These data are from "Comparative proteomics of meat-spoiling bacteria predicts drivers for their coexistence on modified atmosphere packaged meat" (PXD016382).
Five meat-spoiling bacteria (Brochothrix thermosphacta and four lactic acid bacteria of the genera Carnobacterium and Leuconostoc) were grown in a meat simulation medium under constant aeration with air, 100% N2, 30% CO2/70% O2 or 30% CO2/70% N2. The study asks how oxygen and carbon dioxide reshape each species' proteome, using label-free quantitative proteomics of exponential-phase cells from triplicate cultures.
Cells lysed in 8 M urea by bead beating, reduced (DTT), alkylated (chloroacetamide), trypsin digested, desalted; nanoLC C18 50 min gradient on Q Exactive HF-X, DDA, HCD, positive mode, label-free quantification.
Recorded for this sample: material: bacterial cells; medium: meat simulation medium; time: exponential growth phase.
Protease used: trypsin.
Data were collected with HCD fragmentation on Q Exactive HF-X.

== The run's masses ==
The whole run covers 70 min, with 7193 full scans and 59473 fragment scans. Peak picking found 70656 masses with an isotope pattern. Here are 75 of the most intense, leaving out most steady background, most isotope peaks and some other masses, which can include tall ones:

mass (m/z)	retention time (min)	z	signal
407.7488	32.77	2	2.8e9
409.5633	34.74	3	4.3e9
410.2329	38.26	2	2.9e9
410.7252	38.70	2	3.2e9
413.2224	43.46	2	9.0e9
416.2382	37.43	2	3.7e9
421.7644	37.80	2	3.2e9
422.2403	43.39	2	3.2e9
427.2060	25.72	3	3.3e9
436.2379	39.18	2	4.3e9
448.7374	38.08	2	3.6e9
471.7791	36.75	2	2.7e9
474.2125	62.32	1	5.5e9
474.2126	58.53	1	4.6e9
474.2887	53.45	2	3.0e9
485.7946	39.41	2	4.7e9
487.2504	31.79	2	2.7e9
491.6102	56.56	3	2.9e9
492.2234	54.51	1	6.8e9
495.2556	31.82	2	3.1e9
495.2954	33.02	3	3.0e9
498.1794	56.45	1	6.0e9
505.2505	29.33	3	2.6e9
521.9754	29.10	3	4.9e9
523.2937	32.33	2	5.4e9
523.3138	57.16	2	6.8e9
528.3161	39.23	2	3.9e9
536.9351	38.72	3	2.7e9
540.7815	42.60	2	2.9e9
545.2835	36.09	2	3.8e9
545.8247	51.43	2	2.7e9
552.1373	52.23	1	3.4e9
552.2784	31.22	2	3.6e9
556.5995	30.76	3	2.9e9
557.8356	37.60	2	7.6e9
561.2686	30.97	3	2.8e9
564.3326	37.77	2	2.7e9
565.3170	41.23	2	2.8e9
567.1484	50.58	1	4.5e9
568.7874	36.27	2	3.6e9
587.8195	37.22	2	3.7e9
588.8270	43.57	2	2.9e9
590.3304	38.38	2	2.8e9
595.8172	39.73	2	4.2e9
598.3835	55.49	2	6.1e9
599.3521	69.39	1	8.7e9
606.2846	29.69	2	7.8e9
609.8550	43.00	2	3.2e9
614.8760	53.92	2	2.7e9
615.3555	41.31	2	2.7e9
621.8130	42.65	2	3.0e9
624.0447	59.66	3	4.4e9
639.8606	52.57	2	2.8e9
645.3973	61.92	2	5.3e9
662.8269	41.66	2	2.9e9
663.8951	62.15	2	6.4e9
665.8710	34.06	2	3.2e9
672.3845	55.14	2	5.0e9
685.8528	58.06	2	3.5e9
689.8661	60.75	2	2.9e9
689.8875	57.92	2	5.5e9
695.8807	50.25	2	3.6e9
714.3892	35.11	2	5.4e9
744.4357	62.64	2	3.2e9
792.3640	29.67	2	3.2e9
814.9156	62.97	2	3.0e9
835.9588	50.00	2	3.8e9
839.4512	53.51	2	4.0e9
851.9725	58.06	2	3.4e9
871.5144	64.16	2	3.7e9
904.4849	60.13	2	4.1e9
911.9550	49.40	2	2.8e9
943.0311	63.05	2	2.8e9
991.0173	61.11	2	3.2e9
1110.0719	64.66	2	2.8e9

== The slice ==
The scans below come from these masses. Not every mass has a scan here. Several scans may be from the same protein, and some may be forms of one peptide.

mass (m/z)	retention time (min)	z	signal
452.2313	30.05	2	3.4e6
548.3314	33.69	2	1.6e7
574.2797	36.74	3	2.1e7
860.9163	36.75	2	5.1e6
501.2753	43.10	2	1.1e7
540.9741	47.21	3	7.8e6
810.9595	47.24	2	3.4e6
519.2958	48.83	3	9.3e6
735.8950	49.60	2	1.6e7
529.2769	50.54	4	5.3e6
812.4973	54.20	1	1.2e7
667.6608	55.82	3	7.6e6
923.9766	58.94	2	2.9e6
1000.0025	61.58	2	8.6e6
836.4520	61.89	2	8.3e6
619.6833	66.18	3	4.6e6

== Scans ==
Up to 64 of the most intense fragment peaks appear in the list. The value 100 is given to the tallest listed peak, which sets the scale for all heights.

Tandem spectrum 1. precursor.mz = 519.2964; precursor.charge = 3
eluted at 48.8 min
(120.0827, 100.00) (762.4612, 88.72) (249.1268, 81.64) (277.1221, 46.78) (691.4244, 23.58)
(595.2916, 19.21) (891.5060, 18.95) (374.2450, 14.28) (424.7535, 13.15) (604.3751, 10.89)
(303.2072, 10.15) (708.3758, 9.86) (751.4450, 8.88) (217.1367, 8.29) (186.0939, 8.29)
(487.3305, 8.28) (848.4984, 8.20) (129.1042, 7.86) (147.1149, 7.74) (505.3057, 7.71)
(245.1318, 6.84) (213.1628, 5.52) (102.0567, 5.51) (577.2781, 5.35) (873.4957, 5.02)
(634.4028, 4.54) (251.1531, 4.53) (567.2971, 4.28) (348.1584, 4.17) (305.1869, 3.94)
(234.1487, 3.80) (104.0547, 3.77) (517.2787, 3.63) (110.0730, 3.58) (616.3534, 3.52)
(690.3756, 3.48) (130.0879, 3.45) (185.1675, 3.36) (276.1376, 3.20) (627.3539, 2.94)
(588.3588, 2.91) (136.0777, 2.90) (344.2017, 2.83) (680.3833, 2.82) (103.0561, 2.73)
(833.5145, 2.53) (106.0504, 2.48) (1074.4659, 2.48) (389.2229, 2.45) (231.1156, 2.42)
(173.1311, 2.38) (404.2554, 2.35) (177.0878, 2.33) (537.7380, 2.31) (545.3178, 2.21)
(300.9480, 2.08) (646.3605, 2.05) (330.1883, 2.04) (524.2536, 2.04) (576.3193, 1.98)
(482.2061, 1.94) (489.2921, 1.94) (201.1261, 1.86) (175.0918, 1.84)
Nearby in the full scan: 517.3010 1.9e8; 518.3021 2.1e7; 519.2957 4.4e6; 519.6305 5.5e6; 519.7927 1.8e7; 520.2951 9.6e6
ID: IHTDGALPFVTVASK
Confidence in the match: confident
From: LssY-like C-terminal domain-containing protein (CKN69_09985, A0A5F0MTJ7)
Ions assigned:
y1+ +K 147.11
y2+ +S 234.15
y3+ +A 305.19
y4+ +V 404.26
y5+ +T 505.31
y6+ +V 604.38
y7+ +F 751.45
y8+ +P 848.50
y8++ 424.75
b2+ +IH 251.15
b5+ +TDG 524.25
b6+ +A 595.29
b7+ +L 708.38
y1-H2O+ 129.10
y1-NH3+ 130.09
b6-H2O+ 577.28
b10-H2O++ 517.28
a6+ 567.30
a7+ 680.38
internal PFV 344.20
immonium H 110.07
immonium F 120.08
Probable co-eluting peptide: FEAGFIAGVK [z=2] - b2+ 277.12, y3+ 303.21, b3+ 348.16, y4+ 374.25, y5+ 487.33, y6+ 634.40, y7+ 691.42, y8+ 762.46, y9+ 891.51

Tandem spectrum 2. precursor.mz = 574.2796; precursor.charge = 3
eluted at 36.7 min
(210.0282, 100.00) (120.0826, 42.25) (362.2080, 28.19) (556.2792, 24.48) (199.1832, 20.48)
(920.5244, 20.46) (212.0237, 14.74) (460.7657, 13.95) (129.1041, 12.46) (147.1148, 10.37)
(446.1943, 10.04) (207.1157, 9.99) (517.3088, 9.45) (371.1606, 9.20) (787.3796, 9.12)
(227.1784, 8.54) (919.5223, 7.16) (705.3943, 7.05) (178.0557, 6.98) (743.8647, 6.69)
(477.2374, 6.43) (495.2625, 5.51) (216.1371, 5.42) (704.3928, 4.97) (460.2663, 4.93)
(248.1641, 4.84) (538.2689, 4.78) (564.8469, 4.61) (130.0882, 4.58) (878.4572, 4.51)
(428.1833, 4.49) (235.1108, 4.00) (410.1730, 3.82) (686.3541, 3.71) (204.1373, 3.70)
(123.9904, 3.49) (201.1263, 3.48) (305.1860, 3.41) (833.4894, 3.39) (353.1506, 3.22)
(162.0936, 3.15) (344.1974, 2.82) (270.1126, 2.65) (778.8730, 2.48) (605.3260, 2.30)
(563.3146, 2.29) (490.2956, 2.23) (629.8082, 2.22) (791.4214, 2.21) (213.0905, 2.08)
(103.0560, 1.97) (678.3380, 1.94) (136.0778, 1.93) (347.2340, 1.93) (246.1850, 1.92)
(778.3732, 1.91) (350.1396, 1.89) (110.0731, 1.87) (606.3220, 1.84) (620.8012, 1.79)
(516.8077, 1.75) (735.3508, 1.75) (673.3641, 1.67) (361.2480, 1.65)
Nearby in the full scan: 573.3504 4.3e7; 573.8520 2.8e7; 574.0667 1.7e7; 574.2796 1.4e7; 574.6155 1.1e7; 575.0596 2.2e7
ID: FSDIENHSLDSETVK
Confidence in the match: confident
From: GntR family transcriptional regulator (CKN69_06450, A0A2R8A3E7)
Ions assigned:
y1+ +K 147.11
y2+ +V 246.19
y3+ +T 347.23
y5+ +SE 563.31
y6+ +D 678.34
y7+ +L 791.42
y8+ +S 878.46
y11++ +ENH 629.81
y12++ +I 686.35
y13++ +D 743.86
y14++ +S 787.38
b2+ +FS 235.11
b3+ +D 350.14
y1-H2O+ 129.10
y1-NH3+ 130.09
y10-H2O++ 556.28
y11-H2O++ 620.80
y13-NH3++ 735.35
y14-H2O++ 778.37
a2+ 207.12
immonium H 110.07
immonium F 120.08
y14-H2O++ isotope 778.87
Probable co-eluting peptide: LLSKVDELTK [z=2] - b2+ 227.18, y2+ 248.16, y3+ 361.25, y4+ 490.30, y5+ 605.33, y6+ 704.39, y8+ 919.52

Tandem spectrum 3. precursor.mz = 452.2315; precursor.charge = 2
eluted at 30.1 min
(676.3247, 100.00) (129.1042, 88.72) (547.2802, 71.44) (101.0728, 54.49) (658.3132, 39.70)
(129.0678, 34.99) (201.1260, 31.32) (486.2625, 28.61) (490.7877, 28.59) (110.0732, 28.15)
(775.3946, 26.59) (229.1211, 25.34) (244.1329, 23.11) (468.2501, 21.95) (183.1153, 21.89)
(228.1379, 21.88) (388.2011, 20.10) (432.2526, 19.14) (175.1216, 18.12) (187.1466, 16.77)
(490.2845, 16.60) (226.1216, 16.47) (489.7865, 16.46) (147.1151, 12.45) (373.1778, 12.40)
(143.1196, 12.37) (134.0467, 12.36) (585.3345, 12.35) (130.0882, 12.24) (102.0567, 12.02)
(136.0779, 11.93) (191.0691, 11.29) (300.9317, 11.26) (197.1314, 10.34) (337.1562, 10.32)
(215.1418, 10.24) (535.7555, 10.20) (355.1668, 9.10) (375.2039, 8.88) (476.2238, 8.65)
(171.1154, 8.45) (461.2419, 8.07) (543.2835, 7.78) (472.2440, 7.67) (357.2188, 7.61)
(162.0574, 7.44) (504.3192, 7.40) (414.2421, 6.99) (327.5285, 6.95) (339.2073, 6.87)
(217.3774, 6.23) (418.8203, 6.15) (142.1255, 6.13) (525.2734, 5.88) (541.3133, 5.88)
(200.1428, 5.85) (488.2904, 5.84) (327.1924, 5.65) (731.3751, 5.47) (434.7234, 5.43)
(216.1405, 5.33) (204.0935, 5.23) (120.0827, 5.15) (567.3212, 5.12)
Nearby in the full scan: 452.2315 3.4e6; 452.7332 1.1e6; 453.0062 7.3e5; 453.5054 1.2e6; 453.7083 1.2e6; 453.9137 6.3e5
ID: none found

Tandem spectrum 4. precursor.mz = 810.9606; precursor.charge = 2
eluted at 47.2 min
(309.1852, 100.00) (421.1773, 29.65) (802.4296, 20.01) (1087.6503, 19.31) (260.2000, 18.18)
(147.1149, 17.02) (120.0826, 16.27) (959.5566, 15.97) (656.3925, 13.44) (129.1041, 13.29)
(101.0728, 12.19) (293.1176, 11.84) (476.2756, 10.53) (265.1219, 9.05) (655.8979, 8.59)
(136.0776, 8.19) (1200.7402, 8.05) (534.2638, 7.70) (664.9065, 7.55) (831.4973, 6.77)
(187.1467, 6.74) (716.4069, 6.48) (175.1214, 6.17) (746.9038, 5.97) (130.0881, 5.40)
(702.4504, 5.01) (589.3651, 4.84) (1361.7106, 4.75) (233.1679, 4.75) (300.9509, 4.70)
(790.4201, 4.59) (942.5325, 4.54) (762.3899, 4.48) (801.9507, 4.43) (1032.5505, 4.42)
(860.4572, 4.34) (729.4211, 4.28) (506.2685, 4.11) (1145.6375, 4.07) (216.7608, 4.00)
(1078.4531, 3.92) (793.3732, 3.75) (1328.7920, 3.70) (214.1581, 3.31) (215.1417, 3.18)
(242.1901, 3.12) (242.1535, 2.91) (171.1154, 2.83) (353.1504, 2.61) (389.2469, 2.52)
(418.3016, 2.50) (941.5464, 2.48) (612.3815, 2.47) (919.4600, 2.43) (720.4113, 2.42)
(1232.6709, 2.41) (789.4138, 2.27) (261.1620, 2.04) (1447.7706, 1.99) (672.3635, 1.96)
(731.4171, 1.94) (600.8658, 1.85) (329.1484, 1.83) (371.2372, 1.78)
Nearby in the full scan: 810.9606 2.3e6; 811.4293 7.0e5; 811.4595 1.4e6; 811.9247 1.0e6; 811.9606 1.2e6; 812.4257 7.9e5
ID: YEQIKQELLSEIK
Confidence in the match: confident
From: GntR family transcriptional regulator (CKN69_06450, A0A2R8A3E7)
Ions assigned:
y1+ +K 147.11
y2+ +I 260.20
y3+ +E 389.25
y4+ +S 476.28
y5+ +L 589.37
y6+ +L 702.45
y7+ +E 831.50
y8+ +Q 959.56
y9+ +K 1087.65
y10+ +I 1200.74
y10++ 600.87
y11+ +Q 1328.79
y11++ 664.91
y12++ +E 729.42
b2+ +YE 293.12
b3+ +Q 421.18
b4+ +I 534.26
b6+ +KQ 790.42
b7+ +E 919.46
b8+ +L 1032.55
b9+ +L 1145.64
b10+ +S 1232.67
b11+ +E 1361.71
y1-H2O+ 129.10
y1-NH3+ 130.09
y2-H2O+ 242.19
y3-H2O+ 371.24
y8-H2O+ 941.55
y8-NH3+ 942.53
y11-H2O++ 655.90
y11-NH3++ 656.39
y12-H2O++ 720.41
b11-H2O++ 672.36
a2+ 265.12
a4+ 506.27
p-H2O++ 801.95
internal QI-CO 214.16
internal QI 242.15
immonium Q 101.07
immonium Y 136.08

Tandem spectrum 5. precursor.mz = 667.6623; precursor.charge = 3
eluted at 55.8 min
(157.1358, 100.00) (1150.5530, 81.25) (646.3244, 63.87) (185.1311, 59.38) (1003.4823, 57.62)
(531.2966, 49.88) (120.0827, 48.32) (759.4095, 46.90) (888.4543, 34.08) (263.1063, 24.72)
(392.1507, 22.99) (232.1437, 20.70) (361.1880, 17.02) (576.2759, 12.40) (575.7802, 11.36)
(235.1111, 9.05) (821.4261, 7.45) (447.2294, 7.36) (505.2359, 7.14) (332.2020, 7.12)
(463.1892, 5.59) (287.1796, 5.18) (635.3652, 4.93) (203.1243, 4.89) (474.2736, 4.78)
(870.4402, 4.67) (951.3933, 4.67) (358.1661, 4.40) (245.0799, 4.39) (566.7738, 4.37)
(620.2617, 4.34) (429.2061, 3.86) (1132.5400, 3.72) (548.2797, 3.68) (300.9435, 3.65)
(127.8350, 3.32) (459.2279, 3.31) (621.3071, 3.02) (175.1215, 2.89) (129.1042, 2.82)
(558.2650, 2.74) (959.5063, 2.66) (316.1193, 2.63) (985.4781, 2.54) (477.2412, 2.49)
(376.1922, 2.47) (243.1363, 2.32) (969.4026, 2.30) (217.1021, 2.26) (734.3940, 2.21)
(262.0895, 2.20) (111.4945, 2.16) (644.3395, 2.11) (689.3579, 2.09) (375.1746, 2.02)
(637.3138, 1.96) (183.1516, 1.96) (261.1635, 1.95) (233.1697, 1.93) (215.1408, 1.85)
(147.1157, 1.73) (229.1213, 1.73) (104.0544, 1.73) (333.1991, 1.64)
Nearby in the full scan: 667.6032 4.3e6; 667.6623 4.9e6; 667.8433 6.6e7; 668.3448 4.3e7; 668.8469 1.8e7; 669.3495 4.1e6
ID: EC(cam)GWHIADPLSLNSSWK as its M+1 isotope
Confidence in the match: likely
From: LssY-like C-terminal domain-containing protein (CKN69_09985, A0A5F0MTJ7), if the peptide is right
Ions assigned:
y1+ +K 147.12
y2+ +W 333.20
y5+ +NSS 621.31
y6+ +L 734.39
y7+ +S 821.43
b8+ 969.40
y1-H2O+ 129.10
b8-H2O+ 951.39
a2+ 262.09

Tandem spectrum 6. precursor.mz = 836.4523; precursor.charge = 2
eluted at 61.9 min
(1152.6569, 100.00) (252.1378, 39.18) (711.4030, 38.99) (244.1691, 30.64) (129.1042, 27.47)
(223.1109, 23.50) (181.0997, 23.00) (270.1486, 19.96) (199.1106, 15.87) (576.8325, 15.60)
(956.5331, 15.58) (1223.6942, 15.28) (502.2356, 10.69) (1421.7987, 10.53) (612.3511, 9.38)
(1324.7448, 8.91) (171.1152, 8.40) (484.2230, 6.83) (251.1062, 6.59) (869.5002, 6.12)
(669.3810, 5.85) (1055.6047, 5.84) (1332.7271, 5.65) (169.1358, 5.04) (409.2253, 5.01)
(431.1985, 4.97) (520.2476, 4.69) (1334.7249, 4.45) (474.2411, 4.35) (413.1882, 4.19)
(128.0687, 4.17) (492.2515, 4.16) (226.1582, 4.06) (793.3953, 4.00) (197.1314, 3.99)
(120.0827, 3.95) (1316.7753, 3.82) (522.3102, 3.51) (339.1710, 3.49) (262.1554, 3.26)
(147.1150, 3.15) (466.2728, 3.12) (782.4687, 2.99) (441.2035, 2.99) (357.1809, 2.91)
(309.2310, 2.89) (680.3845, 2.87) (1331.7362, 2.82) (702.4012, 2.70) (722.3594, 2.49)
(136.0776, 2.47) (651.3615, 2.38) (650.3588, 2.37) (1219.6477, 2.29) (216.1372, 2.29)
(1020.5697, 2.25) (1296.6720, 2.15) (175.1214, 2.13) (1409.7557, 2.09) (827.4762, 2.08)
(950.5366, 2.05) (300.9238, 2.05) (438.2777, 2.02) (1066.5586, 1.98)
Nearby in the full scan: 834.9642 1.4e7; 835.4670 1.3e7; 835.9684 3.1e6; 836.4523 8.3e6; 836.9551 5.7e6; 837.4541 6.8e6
ID: SYPTAPVSSLFLFSR
Confidence in the match: confident
From: LssY-like C-terminal domain-containing protein (CKN69_09985, A0A5F0MTJ7)
Ions assigned:
y1+ +R 175.12
y2+ +S 262.16
y3+ +F 409.23
y4+ +L 522.31
y5+ +F 669.38
y6+ +L 782.47
y7+ +S 869.50
y8+ +S 956.53
y9+ +V 1055.60
y10+ +P 1152.66
y10++ 576.83
y11+ +A 1223.69
y11++ 612.35
y12+ +T 1324.74
y13+ +P 1421.80
y13++ 711.40
b2+ +SY 251.11
b5+ +PTA 520.25
y13-H2O++ 702.40
b4-H2O+ 431.20
b5-H2O+ 502.24
a2+ 223.11
a5+ 492.25
internal PV-CO 169.14
internal PT-CO 171.12
internal PT-H2O 181.10
internal PV 197.13
internal PT 199.11
internal PTA-H2O 252.14
internal PTA 270.15
internal PTAPV 466.27
immonium F 120.08
immonium Y 136.08

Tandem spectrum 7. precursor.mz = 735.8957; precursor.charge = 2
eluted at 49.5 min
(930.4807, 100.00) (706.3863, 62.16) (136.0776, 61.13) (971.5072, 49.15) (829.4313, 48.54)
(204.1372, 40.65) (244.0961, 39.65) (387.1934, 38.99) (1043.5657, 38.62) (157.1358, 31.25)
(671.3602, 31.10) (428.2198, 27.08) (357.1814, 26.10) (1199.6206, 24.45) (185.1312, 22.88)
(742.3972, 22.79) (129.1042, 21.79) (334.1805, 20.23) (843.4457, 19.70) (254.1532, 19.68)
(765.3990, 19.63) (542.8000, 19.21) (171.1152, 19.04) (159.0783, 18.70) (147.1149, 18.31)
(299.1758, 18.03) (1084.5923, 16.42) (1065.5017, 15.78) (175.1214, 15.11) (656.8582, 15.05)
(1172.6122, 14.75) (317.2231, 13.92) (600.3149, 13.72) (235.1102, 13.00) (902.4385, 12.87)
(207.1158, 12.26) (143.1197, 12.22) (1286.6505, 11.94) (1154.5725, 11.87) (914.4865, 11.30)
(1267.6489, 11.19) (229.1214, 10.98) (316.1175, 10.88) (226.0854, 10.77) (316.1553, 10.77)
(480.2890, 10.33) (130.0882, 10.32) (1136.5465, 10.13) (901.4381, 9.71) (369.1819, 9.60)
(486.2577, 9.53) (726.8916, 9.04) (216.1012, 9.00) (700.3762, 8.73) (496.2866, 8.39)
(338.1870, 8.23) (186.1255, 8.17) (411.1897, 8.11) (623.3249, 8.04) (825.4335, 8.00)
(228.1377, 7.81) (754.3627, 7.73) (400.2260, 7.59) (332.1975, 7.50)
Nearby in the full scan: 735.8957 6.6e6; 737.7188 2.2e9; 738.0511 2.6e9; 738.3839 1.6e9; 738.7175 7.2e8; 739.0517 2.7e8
ID: ALNELTSAGYLYR
Confidence in the match: confident
From: GntR family transcriptional regulator (CKN69_06450, A0A2R8A3E7)
Ions assigned:
y1+ +R 175.12
y2+ +Y 338.19
y5+ +GYL 671.36
y6+ +A 742.40
y7+ +S 829.43
y8+ +T 930.48
y9+ +L 1043.57
y10+ +E 1172.61
y11+ +N 1286.65
y12++ +L 700.38
b2+ +AL 185.13
b3+ +N 299.18
b4+ +E 428.22
b4-NH3+ 411.19
a2+ 157.14
a4+ 400.23
p-H2O++ 726.89
internal SAG 216.10
internal LNE 357.18
immonium Y 136.08
Probable co-eluting peptide: VAYAYFMYQANK [z=2] - y1+ 147.11, b2+ 171.12, y3+ 332.20, b3+ 334.18, y5+ 623.32, y6+ 754.36, y7+ 901.44

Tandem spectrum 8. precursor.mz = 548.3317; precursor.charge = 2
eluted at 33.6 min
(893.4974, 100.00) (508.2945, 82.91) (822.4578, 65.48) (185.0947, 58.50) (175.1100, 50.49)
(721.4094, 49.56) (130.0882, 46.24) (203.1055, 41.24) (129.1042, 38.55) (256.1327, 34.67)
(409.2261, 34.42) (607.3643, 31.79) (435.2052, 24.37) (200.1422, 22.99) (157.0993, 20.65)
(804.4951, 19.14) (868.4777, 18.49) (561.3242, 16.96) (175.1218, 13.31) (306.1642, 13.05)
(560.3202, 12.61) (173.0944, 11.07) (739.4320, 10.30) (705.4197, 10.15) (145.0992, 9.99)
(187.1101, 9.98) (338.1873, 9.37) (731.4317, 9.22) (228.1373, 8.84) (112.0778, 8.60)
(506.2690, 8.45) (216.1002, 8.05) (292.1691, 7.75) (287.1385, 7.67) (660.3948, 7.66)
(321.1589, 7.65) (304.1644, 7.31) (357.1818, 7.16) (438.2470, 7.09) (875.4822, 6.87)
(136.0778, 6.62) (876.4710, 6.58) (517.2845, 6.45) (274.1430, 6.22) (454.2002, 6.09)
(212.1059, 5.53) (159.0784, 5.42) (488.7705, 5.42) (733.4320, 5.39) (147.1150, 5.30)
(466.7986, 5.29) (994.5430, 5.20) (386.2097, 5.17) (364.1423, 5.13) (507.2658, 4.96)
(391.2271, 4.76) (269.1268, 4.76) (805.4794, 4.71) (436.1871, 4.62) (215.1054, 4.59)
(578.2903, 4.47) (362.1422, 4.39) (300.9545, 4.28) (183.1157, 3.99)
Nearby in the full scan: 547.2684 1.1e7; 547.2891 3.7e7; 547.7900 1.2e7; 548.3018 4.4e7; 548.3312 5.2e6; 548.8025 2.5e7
ID: YKVSSITAVK
Confidence in the match: probable
From: GntR family transcriptional regulator (CKN69_06450, A0A2R8A3E7)
Ions assigned:
y1+ +K 147.12
y7+ 705.42
y8+ +V 804.50
y9++ +K 466.80
b2+ +YK 292.17
y1-H2O+ 129.10
y1-NH3+ 130.09
immonium Y 136.08
Probable co-eluting peptide: TTATNVVAYR [z=2] - y1+ 175.12, b2+ 203.11, b3+ 274.14, y2+ 338.19, y3+ 409.23, y4+ 508.29, y5+ 607.36, y6+ 721.41, y7+ 822.46, y8+ 893.50, y9+ 994.54

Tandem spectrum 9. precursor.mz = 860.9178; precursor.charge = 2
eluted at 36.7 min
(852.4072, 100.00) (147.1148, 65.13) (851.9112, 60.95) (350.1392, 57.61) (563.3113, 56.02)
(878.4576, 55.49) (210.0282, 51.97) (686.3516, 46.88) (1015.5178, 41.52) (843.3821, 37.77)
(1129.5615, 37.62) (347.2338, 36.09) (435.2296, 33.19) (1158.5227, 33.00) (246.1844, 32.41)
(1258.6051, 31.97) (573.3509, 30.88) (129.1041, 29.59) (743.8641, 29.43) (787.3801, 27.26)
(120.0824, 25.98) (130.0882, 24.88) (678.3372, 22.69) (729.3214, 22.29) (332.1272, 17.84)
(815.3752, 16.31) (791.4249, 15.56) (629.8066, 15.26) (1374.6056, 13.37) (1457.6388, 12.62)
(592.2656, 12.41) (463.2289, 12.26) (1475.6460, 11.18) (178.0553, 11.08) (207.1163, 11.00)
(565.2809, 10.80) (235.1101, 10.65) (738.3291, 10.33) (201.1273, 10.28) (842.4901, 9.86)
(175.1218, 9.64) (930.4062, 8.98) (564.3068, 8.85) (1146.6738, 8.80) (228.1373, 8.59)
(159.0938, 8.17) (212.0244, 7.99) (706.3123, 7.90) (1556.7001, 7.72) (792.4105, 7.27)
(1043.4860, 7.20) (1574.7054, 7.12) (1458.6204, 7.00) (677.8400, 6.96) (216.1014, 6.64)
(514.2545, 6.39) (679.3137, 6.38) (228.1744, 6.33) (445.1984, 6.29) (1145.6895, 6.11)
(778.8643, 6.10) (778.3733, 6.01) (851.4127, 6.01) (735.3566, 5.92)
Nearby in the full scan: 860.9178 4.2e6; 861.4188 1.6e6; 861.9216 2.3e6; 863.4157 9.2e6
The same neutral mass as scan 2, at another charge and at about the same time. The peaks in common include that scan's y5+, y6+, y7+, y8+, y11++, y12++, y13++ and y14++.
ID: FSDIENHSLDSETVK
Confidence in the match: confident
From: GntR family transcriptional regulator (CKN69_06450, A0A2R8A3E7)
Ions assigned:
y1+ +K 147.11
y2+ +V 246.18
y3+ +T 347.23
y5+ +SE 563.31
y6+ +D 678.34
y7+ +L 791.42
y8+ +S 878.46
y9+ +H 1015.52
y10+ +N 1129.56
y10++ 565.28
y11+ +E 1258.61
y11++ 629.81
y12++ +I 686.35
y13++ +D 743.86
y14++ +S 787.38
b2+ +FS 235.11
b3+ +D 350.14
b4+ +I 463.23
b5+ +E 592.27
b6+ +N 706.31
b8+ +HS 930.41
b9+ +L 1043.49
b10+ +D 1158.52
b12+ +SE 1374.61
b13+ +T 1475.65
b13++ 738.33
b14+ +V 1574.71
y1-H2O+ 129.10
y1-NH3+ 130.09
y2-H2O+ 228.17
y12-NH3++ 677.84
y13-NH3++ 735.36
y14-H2O++ 778.37
y14-NH3++ 778.86
b3-H2O+ 332.13
b13-H2O+ 1457.64
b13-NH3+ 1458.62
b13-H2O++ 729.32
b14-H2O+ 1556.70
a2+ 207.12
a4+ 435.23
p-H2O++ 851.91
p-NH3++ 852.41
internal SL 201.13
internal SDIE 445.20
immonium F 120.08

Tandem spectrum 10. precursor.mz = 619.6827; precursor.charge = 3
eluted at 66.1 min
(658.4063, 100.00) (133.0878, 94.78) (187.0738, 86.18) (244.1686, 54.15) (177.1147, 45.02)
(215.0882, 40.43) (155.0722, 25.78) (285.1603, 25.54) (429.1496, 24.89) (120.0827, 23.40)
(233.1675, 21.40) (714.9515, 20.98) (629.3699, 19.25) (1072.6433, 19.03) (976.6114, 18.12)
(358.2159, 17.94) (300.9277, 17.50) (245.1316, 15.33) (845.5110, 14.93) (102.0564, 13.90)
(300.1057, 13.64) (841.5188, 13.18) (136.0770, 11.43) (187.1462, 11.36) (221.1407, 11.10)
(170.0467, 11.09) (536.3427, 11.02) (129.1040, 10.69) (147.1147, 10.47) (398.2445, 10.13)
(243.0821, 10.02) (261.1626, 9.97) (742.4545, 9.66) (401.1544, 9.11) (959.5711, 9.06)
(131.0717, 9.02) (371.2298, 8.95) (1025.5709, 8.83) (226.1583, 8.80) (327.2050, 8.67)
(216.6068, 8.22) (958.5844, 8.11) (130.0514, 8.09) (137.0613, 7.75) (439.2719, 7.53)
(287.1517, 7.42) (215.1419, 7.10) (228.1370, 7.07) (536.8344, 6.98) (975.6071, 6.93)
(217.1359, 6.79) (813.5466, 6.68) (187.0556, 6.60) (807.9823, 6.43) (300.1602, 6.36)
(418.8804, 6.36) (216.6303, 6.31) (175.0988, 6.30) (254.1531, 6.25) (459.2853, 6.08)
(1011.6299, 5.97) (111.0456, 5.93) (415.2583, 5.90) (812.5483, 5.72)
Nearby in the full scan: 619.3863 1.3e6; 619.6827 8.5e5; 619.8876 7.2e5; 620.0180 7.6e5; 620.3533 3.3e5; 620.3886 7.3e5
ID: C(pyrocam)VGEIPFLLHITHLPK
Confidence in the match: likely
From: GntR family transcriptional regulator (CKN69_06450, A0A2R8A3E7), if the peptide is right
Ions assigned:
y1+ +K 147.11
y2+ +P 244.17
y7+ 845.51
y9++ +LL 536.34
y11++ +PF 658.41
y12++ +I 714.95
y14++ +GE 807.98
b2+ +C(pyrocam)V 243.08
b3+ +G 300.11
b4+ +E 429.15
y1-H2O+ 129.10
y2-H2O+ 226.16
a2+ 215.09
a4+ 401.15
internal GEI 300.16
internal IPF 358.22
immonium E 102.06
immonium F 120.08

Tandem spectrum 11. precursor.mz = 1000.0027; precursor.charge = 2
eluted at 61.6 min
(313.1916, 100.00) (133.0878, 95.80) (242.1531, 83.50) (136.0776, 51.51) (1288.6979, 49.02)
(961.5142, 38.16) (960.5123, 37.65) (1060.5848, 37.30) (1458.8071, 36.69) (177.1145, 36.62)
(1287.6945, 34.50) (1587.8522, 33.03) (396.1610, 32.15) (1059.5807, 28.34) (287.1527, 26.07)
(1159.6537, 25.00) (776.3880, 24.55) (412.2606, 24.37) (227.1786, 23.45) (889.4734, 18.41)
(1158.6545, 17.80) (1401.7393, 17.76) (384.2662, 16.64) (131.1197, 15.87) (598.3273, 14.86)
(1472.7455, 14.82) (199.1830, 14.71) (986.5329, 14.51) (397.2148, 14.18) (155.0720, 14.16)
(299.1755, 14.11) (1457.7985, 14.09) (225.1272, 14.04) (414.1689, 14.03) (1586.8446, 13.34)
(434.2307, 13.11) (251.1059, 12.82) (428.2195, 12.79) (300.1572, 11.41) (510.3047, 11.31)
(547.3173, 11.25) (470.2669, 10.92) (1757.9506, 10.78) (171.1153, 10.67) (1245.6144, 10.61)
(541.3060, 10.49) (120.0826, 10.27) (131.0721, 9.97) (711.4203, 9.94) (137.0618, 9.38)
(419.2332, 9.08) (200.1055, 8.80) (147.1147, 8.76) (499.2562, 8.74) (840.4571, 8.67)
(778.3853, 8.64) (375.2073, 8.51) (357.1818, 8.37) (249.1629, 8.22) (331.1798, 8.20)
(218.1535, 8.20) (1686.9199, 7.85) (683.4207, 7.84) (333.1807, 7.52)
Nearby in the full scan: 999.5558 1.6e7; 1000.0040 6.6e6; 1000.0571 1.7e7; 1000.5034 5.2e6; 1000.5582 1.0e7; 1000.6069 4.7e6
ID: YSYLADNSVAEYILSYK
Confidence in the match: probable
From: GntR family transcriptional regulator (CKN69_06450, A0A2R8A3E7)
Ions assigned:
y1+ +K 147.11
y3+ +SY 397.21
y8+ 986.53
y13+ 1472.75
b2+ +YS 251.11
b3+ +Y 414.17
b3-H2O+ 396.16
immonium Y 136.08
Probable co-eluting peptide: IQAVEGIEVVAINDLTDAK [z=2] - y2+ 218.15, b2+ 242.15, b3+ 313.19, y3+ 333.18, b4+ 412.26, y4+ 434.23, b5+ 541.31, y5+ 547.32, b6+ 598.33, y7+ 776.39, b8+ 840.46, y8+ 889.47, y9+ 960.51, y10+ 1059.58, y11+ 1158.65, y12+ 1287.69, y14+ 1457.80, y15+ 1586.84

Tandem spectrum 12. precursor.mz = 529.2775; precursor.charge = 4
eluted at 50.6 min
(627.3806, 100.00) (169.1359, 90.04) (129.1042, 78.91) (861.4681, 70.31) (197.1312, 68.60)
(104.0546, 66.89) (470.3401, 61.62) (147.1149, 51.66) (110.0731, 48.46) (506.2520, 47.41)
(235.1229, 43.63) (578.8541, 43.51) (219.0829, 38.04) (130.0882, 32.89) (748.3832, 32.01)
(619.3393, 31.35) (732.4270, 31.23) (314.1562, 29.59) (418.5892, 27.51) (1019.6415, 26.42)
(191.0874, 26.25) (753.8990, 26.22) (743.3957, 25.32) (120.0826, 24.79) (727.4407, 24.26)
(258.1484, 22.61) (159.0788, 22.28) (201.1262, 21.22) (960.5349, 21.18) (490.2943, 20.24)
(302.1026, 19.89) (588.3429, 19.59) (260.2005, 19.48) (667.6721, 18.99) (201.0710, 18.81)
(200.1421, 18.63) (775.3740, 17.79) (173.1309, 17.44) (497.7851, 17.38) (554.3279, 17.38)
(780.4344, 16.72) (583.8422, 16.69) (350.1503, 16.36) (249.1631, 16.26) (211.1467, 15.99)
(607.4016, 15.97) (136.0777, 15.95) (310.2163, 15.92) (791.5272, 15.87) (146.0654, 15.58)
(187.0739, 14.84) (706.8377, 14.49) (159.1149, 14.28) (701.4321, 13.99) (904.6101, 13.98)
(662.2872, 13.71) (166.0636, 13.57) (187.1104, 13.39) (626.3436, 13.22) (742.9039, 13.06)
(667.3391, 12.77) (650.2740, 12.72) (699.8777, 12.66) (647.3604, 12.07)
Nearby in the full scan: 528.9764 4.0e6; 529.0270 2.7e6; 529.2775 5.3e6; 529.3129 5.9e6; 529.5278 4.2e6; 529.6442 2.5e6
ID: IDADVDHERDFVIAELQK as its M+1 isotope
Confidence in the match: probable
From: LssY-like C-terminal domain-containing protein (CKN69_09985, A0A5F0MTJ7)
Ions assigned:
y1+ +K 147.11
y5+ 588.34
y6+ +I 701.43
y12++ 742.90
y17+++ 667.34
b12++ 706.84
y1-H2O+ 129.10
y1-NH3+ 130.09
y2-NH3+ 258.15
a2+ 201.13
immonium H 110.07
immonium F 120.08
y17+++ isotope 667.67

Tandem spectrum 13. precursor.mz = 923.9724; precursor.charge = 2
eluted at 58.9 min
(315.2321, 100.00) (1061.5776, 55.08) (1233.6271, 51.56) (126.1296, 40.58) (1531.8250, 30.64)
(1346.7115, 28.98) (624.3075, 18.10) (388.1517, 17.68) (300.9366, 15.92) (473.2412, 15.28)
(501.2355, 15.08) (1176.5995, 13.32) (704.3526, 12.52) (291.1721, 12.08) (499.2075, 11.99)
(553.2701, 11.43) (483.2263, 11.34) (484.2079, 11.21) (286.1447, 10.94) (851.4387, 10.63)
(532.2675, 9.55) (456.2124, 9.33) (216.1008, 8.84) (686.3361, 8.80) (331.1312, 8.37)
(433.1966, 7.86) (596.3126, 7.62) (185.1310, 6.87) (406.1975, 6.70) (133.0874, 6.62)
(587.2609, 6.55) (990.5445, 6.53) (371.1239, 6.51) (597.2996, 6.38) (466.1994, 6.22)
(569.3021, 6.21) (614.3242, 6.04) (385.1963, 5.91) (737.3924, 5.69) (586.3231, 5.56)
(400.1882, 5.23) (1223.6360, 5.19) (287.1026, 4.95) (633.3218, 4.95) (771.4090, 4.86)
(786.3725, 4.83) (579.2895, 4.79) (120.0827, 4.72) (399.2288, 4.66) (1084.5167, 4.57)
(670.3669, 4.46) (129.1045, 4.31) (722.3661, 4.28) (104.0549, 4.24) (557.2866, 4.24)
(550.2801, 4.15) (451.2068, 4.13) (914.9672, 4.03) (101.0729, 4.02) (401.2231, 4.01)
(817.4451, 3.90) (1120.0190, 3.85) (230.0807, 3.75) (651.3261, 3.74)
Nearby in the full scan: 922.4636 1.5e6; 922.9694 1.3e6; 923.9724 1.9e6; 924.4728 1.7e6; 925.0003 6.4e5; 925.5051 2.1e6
ID: TNDGLLGDPINLAFDGSK
Confidence in the match: confident
From: LssY-like C-terminal domain-containing protein (CKN69_09985, A0A5F0MTJ7)
Ions assigned:
y3+ +GSK 291.17
y4+ +D 406.20
y5+ +F 553.27
y6+ +A 624.31
y7+ +L 737.39
y8+ +N 851.44
y10+ +PI 1061.58
y11+ +D 1176.60
y12+ +G 1233.63
y13+ +L 1346.71
b2+ +TN 216.10
b3+ +D 331.13
b4+ +G 388.15
b5+ +L 501.24
b6+ +L 614.32
b8+ +GD 786.37
b12+ 1223.64
y1-H2O+ 129.10
b4-NH3+ 371.12
b5-H2O+ 483.23
b5-NH3+ 484.21
b6-H2O+ 596.31
b6-NH3+ 597.30
a5+ 473.24
a6+ 586.32
p-H2O++ 914.97
internal LA 185.13
internal ND 230.08
internal DGL 286.14
internal NDG 287.10
internal DGLL 399.23
internal NDGL 400.19
immonium F 120.08

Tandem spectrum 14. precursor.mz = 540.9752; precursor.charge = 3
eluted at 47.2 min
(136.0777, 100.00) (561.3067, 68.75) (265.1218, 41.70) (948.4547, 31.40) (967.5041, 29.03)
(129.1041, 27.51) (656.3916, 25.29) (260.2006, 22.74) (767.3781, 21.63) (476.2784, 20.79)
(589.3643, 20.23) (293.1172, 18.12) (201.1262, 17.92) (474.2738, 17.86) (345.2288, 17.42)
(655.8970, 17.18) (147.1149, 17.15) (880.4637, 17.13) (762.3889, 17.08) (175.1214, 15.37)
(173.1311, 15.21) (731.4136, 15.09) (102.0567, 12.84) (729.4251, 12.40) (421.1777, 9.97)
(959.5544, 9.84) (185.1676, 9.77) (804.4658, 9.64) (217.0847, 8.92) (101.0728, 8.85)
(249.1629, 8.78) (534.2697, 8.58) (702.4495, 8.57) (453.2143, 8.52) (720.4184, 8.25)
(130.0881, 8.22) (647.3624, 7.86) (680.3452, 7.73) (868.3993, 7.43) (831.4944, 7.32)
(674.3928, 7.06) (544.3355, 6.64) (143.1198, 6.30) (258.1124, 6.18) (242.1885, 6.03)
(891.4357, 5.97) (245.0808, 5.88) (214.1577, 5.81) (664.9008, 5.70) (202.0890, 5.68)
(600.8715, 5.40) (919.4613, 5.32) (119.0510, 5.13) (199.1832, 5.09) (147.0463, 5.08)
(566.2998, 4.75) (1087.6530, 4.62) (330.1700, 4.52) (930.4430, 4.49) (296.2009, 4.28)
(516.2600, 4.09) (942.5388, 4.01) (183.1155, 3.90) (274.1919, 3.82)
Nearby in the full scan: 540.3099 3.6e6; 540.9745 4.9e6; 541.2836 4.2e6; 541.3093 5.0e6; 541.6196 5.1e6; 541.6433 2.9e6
The same neutral mass as scan 4, at another charge and at about the same time. Recurring here: scan 4's y5+, y6+, y7+, y8+, y9+, y10++, y11++ and y12++.
ID: YEQIKQELLSEIK
Confidence in the match: confident
From: GntR family transcriptional regulator (CKN69_06450, A0A2R8A3E7)
Ions assigned:
y1+ +K 147.11
y2+ +I 260.20
y4+ +SE 476.28
y5+ +L 589.36
y6+ +L 702.45
y7+ +E 831.49
y8+ +Q 959.55
y9+ +K 1087.65
y10++ +I 600.87
y11++ +Q 664.90
y12++ +E 729.43
b2+ +YE 293.12
b3+ +Q 421.18
b7+ 919.46
y1-H2O+ 129.10
y1-NH3+ 130.09
y2-H2O+ 242.19
y11-H2O++ 655.90
y11-NH3++ 656.39
y12-H2O++ 720.42
a2+ 265.12
internal LS-CO 173.13
internal LS-H2O 183.12
internal LS 201.13
internal SE 217.08
internal EQ 258.11
internal LSE 330.17
immonium Q 101.07
immonium E 102.06
immonium Y 136.08
Probable co-eluting peptide: ERFTLDEGLSEAVR [z=3] - y1+ 175.12, y2+ 274.19, y3+ 345.23, y4+ 474.27, y5+ 561.31, b5+ 647.36, y6+ 674.39, y7+ 731.41, b6+ 762.39, b7+ 891.44, b8+ 948.45

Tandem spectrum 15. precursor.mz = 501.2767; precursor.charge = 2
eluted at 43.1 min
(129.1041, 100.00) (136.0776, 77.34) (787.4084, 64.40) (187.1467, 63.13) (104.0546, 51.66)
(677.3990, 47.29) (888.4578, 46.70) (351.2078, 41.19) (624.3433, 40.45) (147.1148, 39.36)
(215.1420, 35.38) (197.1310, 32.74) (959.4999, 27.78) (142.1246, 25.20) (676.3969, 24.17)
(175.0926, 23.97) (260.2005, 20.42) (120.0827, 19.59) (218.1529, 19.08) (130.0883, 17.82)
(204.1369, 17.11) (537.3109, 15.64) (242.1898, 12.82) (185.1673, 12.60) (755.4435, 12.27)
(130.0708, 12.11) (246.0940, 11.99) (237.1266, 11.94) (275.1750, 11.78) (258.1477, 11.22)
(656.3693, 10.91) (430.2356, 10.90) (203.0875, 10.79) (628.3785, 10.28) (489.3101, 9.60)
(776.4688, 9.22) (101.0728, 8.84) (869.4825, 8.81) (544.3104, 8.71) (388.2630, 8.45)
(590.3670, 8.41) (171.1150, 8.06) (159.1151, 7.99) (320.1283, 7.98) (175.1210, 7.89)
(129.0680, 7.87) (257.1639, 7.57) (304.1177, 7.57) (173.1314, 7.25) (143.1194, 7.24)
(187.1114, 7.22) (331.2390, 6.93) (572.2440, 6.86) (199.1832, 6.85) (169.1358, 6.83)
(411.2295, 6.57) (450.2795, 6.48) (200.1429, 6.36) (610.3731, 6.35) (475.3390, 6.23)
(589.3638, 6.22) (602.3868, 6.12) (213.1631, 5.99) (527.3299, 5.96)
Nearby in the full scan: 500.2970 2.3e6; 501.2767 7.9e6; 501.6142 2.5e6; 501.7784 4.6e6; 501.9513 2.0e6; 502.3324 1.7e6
ID: ITYSSVFGK
Confidence in the match: confident
From: LssY-like C-terminal domain-containing protein (CKN69_09985, A0A5F0MTJ7)
Ions assigned:
y1+ +K 147.11
y2+ +G 204.14
y3+ +F 351.21
y4+ +V 450.28
y5+ +S 537.31
y6+ +S 624.34
y7+ +Y 787.41
y8+ +T 888.46
b2+ +IT 215.14
y1-H2O+ 129.10
y1-NH3+ 130.09
y2-NH3+ 187.11
b2-H2O+ 197.13
a2+ 187.15
immonium F 120.08
immonium Y 136.08

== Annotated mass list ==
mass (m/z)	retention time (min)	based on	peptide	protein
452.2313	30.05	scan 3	unassigned	-
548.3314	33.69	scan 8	YKVSSITAVK	GntR family transcriptional regulator (A0A2R8A3E7)
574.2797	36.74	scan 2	FSDIENHSLDSETVK	GntR family transcriptional regulator (A0A2R8A3E7)
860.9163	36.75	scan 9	FSDIENHSLDSETVK	GntR family transcriptional regulator (A0A2R8A3E7)
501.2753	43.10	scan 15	ITYSSVFGK	LssY-like C-terminal domain-containing protein (A0A5F0MTJ7)
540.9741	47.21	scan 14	YEQIKQELLSEIK	GntR family transcriptional regulator (A0A2R8A3E7)
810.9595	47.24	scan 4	YEQIKQELLSEIK	GntR family transcriptional regulator (A0A2R8A3E7)
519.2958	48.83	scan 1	IHTDGALPFVTVASK	LssY-like C-terminal domain-containing protein (A0A5F0MTJ7)
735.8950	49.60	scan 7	ALNELTSAGYLYR	GntR family transcriptional regulator (A0A2R8A3E7)
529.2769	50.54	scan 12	IDADVDHERDFVIAELQK as its M+1 isotope	LssY-like C-terminal domain-containing protein (A0A5F0MTJ7)
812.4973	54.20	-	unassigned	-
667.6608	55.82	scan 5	EC(cam)GWHIADPLSLNSSWK as its M+1 isotope (uncertain)	LssY-like C-terminal domain-containing protein (A0A5F0MTJ7), if the peptide is right
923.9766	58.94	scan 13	TNDGLLGDPINLAFDGSK	LssY-like C-terminal domain-containing protein (A0A5F0MTJ7)
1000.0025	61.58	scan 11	YSYLADNSVAEYILSYK	GntR family transcriptional regulator (A0A2R8A3E7)
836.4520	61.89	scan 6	SYPTAPVSSLFLFSR	LssY-like C-terminal domain-containing protein (A0A5F0MTJ7)
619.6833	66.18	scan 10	C(pyrocam)VGEIPFLLHITHLPK (uncertain)	GntR family transcriptional regulator (A0A2R8A3E7), if the peptide is right

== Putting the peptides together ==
- Scans 1, 6, 12, 13 and 15: 5 peptides of LssY-like C-terminal domain-containing protein (CKN69_09985, A0A5F0MTJ7). These scans cover residues 62-79, 105-128, 190-207 and 234-248 of its 255 residues. Scan 5 may belong here too.
- Scans 2, 4, 7, 8, 9, 11 and 14: 5 peptides of GntR family transcriptional regulator (CKN69_06450, A0A2R8A3E7). These scans cover residues 5-17, 37-59, 78-92 and 205-221 of its 235 residues. Scan 10 may belong here too.